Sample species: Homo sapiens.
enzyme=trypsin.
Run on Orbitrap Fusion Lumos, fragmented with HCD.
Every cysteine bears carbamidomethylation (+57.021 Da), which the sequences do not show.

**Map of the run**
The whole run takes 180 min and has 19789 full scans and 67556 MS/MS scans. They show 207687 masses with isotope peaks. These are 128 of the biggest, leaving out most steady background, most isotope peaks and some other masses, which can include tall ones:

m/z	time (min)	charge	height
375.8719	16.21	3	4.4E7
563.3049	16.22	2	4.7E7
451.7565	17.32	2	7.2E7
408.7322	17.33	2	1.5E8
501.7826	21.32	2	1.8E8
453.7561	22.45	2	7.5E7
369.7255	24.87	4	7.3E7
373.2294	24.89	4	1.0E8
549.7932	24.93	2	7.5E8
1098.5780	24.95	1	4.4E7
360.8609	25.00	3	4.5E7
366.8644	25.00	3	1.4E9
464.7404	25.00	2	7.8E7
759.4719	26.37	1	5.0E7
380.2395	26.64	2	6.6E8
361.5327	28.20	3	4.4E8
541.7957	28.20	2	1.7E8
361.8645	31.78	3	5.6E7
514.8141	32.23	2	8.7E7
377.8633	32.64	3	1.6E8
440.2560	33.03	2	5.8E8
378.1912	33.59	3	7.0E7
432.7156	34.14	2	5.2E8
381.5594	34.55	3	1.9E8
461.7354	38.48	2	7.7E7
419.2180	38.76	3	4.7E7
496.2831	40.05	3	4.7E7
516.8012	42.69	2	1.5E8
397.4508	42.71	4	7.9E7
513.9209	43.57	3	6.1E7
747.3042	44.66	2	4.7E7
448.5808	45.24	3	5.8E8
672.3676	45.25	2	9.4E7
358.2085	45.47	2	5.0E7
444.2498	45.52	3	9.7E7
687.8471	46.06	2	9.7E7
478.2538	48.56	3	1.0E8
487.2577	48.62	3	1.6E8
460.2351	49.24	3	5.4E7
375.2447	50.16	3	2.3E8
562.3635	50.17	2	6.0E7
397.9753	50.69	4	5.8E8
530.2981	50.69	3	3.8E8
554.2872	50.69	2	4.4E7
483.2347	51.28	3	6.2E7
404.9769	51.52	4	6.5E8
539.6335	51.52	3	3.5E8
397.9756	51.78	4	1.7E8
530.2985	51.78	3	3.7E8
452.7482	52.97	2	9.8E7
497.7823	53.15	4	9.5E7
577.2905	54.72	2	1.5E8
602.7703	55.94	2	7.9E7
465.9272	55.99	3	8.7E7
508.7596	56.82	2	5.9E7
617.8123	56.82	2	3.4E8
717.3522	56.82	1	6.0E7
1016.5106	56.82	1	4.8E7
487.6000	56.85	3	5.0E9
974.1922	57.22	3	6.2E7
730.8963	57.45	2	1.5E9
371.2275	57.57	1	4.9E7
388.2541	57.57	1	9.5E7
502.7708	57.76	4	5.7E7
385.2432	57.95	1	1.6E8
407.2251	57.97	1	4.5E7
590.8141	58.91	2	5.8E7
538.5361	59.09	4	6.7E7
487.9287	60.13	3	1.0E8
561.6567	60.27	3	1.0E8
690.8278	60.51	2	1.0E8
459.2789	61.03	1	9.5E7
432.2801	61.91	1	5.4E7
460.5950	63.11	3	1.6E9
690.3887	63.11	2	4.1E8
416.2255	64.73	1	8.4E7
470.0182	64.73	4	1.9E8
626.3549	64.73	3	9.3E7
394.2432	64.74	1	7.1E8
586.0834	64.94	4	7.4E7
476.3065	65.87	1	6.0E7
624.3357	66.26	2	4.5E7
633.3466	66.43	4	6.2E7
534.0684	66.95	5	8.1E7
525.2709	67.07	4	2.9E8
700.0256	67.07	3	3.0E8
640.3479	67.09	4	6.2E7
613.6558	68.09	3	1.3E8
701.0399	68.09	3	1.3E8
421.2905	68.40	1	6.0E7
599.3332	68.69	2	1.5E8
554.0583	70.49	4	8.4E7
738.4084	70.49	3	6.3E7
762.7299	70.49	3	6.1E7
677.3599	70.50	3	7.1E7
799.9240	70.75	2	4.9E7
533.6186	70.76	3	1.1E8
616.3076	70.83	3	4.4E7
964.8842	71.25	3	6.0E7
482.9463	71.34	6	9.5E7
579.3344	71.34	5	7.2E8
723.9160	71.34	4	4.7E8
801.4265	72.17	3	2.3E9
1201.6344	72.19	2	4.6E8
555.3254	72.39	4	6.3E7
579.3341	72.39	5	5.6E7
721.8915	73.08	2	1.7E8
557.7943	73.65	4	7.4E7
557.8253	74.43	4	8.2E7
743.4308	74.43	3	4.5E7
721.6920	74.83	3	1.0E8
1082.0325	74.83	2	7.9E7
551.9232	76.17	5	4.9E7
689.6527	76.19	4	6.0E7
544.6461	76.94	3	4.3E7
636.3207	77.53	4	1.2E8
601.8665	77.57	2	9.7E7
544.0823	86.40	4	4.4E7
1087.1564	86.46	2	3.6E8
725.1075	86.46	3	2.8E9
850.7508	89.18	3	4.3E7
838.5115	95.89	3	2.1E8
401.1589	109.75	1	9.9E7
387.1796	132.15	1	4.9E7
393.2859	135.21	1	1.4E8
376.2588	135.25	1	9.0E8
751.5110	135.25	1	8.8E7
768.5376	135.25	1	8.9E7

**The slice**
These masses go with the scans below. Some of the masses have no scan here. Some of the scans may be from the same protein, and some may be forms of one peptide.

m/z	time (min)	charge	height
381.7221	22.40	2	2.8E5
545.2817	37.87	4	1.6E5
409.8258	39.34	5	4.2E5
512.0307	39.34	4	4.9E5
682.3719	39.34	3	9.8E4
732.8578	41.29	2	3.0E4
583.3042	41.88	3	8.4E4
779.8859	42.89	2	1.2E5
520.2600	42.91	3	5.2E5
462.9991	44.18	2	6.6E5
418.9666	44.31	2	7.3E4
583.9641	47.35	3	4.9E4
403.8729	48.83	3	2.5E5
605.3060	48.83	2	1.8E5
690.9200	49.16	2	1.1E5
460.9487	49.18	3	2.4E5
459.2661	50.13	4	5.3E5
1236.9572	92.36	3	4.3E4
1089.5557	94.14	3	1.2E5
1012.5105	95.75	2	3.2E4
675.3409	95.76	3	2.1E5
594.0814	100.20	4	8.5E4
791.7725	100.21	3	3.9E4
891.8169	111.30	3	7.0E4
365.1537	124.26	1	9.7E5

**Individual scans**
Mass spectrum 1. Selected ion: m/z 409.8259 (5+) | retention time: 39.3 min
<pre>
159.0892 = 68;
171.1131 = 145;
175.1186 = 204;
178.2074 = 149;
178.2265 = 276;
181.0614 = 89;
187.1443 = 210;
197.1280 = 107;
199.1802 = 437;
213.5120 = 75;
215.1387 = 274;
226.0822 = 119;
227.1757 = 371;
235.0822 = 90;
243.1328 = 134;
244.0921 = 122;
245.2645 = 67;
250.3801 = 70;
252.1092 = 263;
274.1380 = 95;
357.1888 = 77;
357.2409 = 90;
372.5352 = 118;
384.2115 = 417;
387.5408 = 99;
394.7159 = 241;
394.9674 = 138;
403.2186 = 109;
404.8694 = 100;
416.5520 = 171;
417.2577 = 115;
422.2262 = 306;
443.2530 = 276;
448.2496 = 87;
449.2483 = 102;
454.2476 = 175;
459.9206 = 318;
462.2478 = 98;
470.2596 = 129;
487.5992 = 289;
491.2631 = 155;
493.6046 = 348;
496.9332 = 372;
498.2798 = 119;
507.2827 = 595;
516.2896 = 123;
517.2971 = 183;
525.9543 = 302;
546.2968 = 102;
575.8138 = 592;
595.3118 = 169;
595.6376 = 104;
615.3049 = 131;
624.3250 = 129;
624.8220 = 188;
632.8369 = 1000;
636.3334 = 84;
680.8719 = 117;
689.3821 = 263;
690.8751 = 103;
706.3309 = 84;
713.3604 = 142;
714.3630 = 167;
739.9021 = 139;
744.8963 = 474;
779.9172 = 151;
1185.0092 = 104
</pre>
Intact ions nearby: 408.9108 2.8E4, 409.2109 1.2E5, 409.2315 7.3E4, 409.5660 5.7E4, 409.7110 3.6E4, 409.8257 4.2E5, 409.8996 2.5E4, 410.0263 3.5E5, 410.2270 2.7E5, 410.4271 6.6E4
Best hit: LLENPTINHQK(+114.04)NRPTR (secure)
Source protein: Condensin complex subunit 1 (NCAPD2, Q15021)
Labelled peaks:
* 175.1186 = y1
* 187.1443 = internal TI-CO
* 197.1280 = internal TI-H2O
* 199.1802 = a2
* 215.1387 = internal TI
* 226.0822 = internal EN-H2O
* 227.1757 = b2
* 243.1328 = internal LE
* 244.0921 = internal EN
* 252.1092 = internal NH
* 357.1888 = internal K(+114.04)N
* 384.2115 = y8 3+
* 422.2262 = y9 3+
* 443.2530 = y6 2+
* 459.9206 = y10 3+
* 470.2596 = b4
* 493.6046 = y11 3+
* 498.2798 = y7-H2O 2+
* 507.2827 = y7 2+
* 525.9543 = y12 3+
* 575.8138 = y8 2+
* 624.3250 = b15 3+
* 632.8369 = y9 2+
* 680.8719 = y10-NH3 2+
* 689.3821 = y10 2+
* 739.9021 = y11 2+
* 779.9172 = y12-NH3 2+

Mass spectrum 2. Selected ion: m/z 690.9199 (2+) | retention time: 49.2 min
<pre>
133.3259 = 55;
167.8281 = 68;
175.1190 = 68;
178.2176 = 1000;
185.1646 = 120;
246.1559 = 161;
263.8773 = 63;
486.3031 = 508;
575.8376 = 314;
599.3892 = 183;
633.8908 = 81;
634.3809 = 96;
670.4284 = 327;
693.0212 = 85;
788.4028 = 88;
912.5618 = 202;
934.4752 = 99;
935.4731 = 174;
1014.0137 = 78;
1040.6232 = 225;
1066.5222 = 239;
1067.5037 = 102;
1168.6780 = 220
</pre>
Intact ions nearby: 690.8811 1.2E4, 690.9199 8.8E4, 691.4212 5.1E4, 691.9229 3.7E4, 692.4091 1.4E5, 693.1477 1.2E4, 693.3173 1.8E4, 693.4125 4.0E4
Best hit: IVQQK(+114.04)ALPLTR (secure)
Source protein: Condensin complex subunit 1 (NCAPD2, Q15021)
Labelled peaks:
* 175.1190 = y1
* 185.1646 = a2
* 486.3031 = y4
* 575.8376 = y9-H2O 2+
* 599.3892 = y5
* 634.3809 = y10 2+
* 670.4284 = y6
* 912.5618 = y7
* 1040.6232 = y8
* 1168.6780 = y9

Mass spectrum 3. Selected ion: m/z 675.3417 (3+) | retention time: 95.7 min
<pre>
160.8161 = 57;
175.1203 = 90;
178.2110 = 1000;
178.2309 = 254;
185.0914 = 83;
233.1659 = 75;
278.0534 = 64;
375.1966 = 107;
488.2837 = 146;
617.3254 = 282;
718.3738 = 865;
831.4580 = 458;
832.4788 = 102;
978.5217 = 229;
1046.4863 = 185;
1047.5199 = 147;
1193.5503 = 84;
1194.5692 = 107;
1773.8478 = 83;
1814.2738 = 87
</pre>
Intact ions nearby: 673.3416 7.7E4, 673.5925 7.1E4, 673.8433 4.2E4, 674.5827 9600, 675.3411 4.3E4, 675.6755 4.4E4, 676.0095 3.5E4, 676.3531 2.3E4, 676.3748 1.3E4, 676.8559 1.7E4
Best hit: DPSGTK(+114.04)GFAAFLTELAER (probable)
Source protein: Condensin complex subunit 1 (NCAPD2, Q15021)
Labelled peaks:
* 175.1203 = y1
* 185.0914 = a2
* 375.1966 = y3
* 488.2837 = y4
* 617.3254 = y5
* 718.3738 = y6
* 831.4580 = y7
* 978.5217 = y8
* 1046.4863 = b10
* 1193.5503 = b11

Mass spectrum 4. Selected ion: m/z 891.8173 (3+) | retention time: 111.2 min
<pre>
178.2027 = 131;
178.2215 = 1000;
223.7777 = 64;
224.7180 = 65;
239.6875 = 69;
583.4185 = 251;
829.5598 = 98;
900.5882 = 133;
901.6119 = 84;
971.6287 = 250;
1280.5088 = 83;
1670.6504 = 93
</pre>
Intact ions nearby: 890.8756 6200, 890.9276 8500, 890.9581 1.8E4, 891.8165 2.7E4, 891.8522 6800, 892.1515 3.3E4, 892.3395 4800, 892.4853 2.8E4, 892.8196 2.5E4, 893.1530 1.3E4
Best hit: GICEMELLDGK(+114.04)QTLAAFVPLLLK (uncertain)
Source protein: Condensin complex subunit 1 (NCAPD2, Q15021), if the peptide is right
Labelled peaks:
* 583.4185 = y5
* 829.5598 = y7
* 900.5882 = y8
* 971.6287 = y9

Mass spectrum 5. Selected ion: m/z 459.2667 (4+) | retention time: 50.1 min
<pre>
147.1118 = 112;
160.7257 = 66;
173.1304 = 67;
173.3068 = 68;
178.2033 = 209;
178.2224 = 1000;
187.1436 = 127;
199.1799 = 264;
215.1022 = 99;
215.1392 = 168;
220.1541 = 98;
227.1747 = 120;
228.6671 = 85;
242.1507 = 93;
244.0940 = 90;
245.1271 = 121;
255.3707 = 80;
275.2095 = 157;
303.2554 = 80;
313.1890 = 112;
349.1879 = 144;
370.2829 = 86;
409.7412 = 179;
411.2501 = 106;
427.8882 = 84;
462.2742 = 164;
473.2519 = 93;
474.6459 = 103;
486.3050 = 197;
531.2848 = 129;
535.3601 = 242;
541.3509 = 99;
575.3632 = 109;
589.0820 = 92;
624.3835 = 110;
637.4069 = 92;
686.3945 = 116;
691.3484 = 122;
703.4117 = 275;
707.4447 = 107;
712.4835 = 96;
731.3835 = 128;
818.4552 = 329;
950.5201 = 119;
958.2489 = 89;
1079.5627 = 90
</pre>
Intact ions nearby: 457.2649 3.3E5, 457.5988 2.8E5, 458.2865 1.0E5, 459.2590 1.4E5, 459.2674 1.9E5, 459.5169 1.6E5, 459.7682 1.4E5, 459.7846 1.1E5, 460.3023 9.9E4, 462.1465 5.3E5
Best hit: K(+114.04)GKLTLEDQATFIKK (favoured) or KGK(+114.04)LTLEDQATFIKK (outside chance)
Same sequence; the site is what is uncertain.
Source protein: Dystroglycan 1 (DAG1, Q14118)
Labelled peaks (first sequence):
* 147.1118 = y1
* 275.2095 = y2
* 313.1890 = b5-NH3 2+
* 370.2829 = y3-H2O
* 409.7412 = y7-NH3 2+
* 531.2848 = y9-H2O 2+
* 535.3601 = y4
* 541.3509 = b4
* 624.3835 = b5-H2O
* 707.4447 = y6
* 950.5201 = y8
* 1079.5627 = y9

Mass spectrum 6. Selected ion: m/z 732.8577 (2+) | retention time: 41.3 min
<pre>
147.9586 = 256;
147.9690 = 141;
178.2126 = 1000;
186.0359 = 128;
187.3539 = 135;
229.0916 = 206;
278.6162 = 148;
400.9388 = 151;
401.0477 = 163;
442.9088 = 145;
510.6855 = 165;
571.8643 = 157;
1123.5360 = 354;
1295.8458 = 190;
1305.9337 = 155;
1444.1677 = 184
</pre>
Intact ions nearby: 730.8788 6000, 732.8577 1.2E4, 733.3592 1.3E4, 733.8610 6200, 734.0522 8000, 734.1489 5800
Best hit: NNLPSNDSSK(+114.04)FK (uncertain)
Source protein: Nucleolar transcription factor 1 (UBTF, P17480), if the peptide is right
Labelled peaks:
* 229.0916 = b2
* 1123.5360 = y9

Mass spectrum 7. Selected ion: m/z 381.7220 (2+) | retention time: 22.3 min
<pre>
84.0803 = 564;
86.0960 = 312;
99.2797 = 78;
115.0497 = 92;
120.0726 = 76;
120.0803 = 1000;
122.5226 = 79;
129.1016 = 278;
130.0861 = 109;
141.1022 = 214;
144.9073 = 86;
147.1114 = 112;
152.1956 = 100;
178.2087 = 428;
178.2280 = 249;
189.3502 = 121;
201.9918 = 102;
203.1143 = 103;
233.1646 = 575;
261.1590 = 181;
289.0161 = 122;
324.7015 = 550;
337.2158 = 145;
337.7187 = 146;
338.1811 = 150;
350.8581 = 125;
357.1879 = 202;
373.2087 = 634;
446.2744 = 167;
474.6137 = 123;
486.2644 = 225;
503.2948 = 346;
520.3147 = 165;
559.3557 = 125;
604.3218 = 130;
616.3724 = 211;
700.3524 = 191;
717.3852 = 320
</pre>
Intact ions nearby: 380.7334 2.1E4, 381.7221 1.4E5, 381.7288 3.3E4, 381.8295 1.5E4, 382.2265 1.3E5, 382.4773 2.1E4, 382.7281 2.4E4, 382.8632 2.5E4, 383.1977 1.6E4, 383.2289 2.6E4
Best hit: unassigned

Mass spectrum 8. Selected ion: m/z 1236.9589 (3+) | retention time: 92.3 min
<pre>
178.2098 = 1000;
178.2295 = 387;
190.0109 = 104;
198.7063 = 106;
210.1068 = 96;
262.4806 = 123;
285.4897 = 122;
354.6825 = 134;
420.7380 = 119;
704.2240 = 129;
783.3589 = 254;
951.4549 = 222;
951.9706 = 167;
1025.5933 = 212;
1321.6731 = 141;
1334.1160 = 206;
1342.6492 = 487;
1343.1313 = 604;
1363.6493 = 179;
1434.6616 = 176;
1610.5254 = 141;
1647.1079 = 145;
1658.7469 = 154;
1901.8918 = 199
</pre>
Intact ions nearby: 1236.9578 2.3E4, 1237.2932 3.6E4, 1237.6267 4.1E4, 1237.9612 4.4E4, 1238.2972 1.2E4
Best hit: STLQQLLQLPQGEEEIPEQIANTETTEDVK(+114.04)GR (uncertain)
Source protein: Condensin complex subunit 1 (NCAPD2, Q15021), if the peptide is right
Labelled peaks:
* 951.4549 = y16 2+
* 1025.5933 = b9
* 1334.1160 = y23-NH3 2+
* 1342.6492 = y23 2+
* 1363.6493 = y11
* 1434.6616 = y12
* 1901.8918 = y16

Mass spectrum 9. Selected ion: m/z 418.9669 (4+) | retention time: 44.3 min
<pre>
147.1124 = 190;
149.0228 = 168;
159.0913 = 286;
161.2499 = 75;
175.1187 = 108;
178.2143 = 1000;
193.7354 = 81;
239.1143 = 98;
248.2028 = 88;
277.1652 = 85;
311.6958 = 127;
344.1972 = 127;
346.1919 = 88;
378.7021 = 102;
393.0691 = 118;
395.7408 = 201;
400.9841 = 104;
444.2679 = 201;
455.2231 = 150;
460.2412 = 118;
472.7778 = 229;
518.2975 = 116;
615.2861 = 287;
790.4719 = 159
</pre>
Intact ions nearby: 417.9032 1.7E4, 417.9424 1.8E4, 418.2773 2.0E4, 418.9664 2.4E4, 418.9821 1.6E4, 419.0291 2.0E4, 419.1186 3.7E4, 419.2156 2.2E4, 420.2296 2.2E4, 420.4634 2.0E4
Best hit: TPQQLWYTHEK(+114.04)K (probable)
Source protein: Nucleolar transcription factor 1 (UBTF, P17480)
Labelled peaks:
* 147.1124 = y1
* 159.0913 = immonium W
* 378.7021 = y5 2+
* 455.2231 = b4

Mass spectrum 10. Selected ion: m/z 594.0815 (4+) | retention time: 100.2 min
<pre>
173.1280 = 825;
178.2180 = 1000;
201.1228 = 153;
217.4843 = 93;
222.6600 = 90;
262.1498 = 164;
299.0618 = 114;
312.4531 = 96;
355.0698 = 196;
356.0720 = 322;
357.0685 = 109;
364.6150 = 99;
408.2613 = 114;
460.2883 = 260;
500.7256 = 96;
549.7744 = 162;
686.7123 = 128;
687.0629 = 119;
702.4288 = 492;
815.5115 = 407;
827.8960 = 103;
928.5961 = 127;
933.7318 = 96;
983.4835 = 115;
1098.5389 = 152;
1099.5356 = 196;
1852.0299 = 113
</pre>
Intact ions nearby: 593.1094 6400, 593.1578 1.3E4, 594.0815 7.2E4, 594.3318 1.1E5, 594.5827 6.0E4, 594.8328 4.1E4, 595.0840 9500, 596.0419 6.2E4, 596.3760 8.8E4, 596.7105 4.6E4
Best hit: SIDPGLKEDTLQ(+0.98)FLIK(+114.04)VVSR (probable) or SIDPGLKEDTLQFLIK(+114.04)VVSR picked at isotope +1 (outside chance)
Deamidation and a 13C precursor both add about 1 Da.
Source protein: Condensin complex subunit 1 (NCAPD2, Q15021)
Labelled peaks (first sequence):
* 173.1280 = a2
* 201.1228 = b2
* 262.1498 = y2
* 408.2613 = y6 2+
* 460.2883 = y4
* 686.7123 = y17 3+
* 702.4288 = y5
* 815.5115 = y6
* 928.5961 = y7

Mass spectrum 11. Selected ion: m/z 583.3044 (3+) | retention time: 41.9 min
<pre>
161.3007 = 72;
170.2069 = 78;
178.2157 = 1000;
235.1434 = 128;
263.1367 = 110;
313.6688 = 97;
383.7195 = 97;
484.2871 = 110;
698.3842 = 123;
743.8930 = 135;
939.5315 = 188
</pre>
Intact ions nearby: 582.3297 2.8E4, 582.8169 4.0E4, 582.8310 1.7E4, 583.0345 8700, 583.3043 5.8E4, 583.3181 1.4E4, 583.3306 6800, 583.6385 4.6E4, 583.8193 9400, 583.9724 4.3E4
Best hit: YVK(+114.04)TTGNATVDHLSK (uncertain)
Source protein: E3 ubiquitin-protein ligase RING1 (RING1, Q06587), if the peptide is right
Labelled peaks:
* 235.1434 = a2
* 263.1367 = b2
* 484.2871 = y4
* 698.3842 = y6

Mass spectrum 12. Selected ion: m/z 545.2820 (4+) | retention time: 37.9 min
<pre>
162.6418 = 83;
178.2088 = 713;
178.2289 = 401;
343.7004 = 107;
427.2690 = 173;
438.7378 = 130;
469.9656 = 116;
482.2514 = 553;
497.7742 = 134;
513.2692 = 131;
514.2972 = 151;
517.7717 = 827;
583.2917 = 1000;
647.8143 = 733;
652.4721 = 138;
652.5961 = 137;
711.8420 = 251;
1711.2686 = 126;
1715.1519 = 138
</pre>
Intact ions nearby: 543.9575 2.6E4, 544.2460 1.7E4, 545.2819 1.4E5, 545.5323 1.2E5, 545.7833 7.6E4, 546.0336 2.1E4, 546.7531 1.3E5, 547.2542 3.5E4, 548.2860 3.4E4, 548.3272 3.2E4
Best hit: not identified

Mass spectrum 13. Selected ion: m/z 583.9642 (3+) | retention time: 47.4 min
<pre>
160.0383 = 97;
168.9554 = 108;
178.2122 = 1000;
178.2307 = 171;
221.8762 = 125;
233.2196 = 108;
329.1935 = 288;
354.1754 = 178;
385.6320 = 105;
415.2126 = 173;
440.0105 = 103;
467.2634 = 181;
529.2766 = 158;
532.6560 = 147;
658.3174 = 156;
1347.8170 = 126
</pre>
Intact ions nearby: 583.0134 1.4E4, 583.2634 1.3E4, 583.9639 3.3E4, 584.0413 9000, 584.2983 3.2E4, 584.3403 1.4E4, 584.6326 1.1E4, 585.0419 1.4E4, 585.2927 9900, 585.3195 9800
Best hit: K(+114.04)APPLVENEEAEPGR (uncertain)
Source protein: PDZ domain-containing protein GIPC1 (GIPC1, O14908), if the peptide is right
Labelled peaks:
* 329.1935 = y3
* 529.2766 = y5
* 658.3174 = y6

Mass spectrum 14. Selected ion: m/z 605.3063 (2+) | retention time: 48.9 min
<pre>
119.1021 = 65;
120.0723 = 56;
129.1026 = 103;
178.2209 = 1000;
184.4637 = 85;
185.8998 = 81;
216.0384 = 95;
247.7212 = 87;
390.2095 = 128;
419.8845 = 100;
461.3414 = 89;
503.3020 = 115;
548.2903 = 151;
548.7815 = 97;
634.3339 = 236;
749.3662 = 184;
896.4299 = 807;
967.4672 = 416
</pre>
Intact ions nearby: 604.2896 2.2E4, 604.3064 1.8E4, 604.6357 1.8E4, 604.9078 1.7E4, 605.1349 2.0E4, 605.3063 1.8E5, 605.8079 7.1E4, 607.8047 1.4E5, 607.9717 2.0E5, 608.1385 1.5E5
Best hit: K(+114.04)AFDMISQR (secure)
Source protein: PDZ domain-containing protein GIPC1 (GIPC1, O14908)
Labelled peaks:
* 390.2095 = y3
* 634.3339 = y5
* 749.3662 = y6
* 896.4299 = y7
* 967.4672 = y8

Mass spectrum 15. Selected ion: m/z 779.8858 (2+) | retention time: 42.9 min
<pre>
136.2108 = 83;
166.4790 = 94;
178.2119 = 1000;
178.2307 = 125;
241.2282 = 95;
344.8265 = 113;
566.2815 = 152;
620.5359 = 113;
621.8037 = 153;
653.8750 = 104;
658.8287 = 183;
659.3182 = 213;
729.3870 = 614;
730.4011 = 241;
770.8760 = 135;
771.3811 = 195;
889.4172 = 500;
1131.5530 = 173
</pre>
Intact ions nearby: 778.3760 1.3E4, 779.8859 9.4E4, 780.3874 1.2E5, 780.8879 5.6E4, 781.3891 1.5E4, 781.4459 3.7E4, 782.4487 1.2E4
Best hit: EIGQK(+114.04)CPQELSR (probable)
Source protein: Condensin complex subunit 1 (NCAPD2, Q15021)
Labelled peaks:
* 566.2815 = y8 2+
* 729.3870 = y6
* 770.8760 = parent-H2O 2+
* 771.3811 = parent-H2O 2+ M+1
* 889.4172 = y7
* 1131.5530 = y8

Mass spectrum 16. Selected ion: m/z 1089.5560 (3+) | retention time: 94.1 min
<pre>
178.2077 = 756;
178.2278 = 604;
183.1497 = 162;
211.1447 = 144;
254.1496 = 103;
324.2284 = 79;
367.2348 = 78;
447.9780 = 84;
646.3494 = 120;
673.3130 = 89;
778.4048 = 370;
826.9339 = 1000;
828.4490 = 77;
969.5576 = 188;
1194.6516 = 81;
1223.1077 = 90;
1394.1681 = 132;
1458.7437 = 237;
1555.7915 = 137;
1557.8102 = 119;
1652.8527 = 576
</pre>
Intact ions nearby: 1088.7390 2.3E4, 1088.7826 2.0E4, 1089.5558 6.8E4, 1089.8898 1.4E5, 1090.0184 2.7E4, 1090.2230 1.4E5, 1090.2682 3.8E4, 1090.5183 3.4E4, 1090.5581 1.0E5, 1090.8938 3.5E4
Best hit: GVPIIFADELDDSK(+114.04)PPPSSSMPLILQEEK (probable)
Source protein: Dystroglycan 1 (DAG1, Q14118)
Labelled peaks:
* 183.1497 = internal PI-CO
* 211.1447 = internal PI
* 254.1496 = b3
* 324.2284 = internal PII
* 367.2348 = b4
* 646.3494 = y5
* 778.4048 = y14 2+
* 826.9339 = y15 2+
* 969.5576 = y8
* 1394.1681 = y24 2+
* 1458.7437 = y13
* 1555.7915 = y14
* 1652.8527 = y15

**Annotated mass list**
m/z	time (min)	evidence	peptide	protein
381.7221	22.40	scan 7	no label	-
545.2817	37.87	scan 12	no label	-
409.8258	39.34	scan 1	LLENPTINHQK(+114.04)NRPTR	NCAPD2
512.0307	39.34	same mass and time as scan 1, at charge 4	LLENPTINHQK(+114.04)NRPTR	NCAPD2
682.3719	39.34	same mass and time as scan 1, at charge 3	LLENPTINHQK(+114.04)NRPTR	NCAPD2
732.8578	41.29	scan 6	NNLPSNDSSK(+114.04)FK (uncertain)	UBTF, if the peptide is right
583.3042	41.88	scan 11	YVK(+114.04)TTGNATVDHLSK (uncertain)	RING1, if the peptide is right
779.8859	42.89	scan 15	EIGQK(+114.04)CPQELSR	NCAPD2
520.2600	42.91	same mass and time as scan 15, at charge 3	EIGQK(+114.04)CPQELSR	NCAPD2
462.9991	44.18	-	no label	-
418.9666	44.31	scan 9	TPQQLWYTHEK(+114.04)K	UBTF
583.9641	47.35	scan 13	K(+114.04)APPLVENEEAEPGR (uncertain)	GIPC1, if the peptide is right
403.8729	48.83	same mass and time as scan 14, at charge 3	K(+114.04)AFDMISQR	GIPC1
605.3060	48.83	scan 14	K(+114.04)AFDMISQR	GIPC1
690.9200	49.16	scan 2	IVQQK(+114.04)ALPLTR	NCAPD2
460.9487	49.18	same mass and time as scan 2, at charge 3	IVQQK(+114.04)ALPLTR	NCAPD2
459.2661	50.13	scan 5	K(+114.04)GKLTLEDQATFIKK (site uncertain)	DAG1
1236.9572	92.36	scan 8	STLQQLLQLPQGEEEIPEQIANTETTEDVK(+114.04)GR (uncertain)	NCAPD2, if the peptide is right
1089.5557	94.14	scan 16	GVPIIFADELDDSK(+114.04)PPPSSSMPLILQEEK	DAG1
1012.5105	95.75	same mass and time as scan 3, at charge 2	DPSGTK(+114.04)GFAAFLTELAER	NCAPD2
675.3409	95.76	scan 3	DPSGTK(+114.04)GFAAFLTELAER	NCAPD2
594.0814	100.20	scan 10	SIDPGLKEDTLQ(+0.98)FLIK(+114.04)VVSR	NCAPD2
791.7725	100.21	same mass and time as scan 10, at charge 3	SIDPGLKEDTLQ(+0.98)FLIK(+114.04)VVSR	NCAPD2
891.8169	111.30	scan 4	GICEMELLDGK(+114.04)QTLAAFVPLLLK (uncertain)	NCAPD2, if the peptide is right
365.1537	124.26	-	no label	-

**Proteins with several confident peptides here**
- Scans 1, 2, 3, 10 and 15: 5 peptides of Condensin complex subunit 1 (NCAPD2, Q15021). These scans cover residues 72-91, 205-220, 281-310 and 391-401 of its 1401 residues. Scans 4 and 8 may belong here too.
- Scans 5 and 16: 2 peptides of Dystroglycan 1 (DAG1, Q14118). These scans cover residues 780-823 of its 895 residues.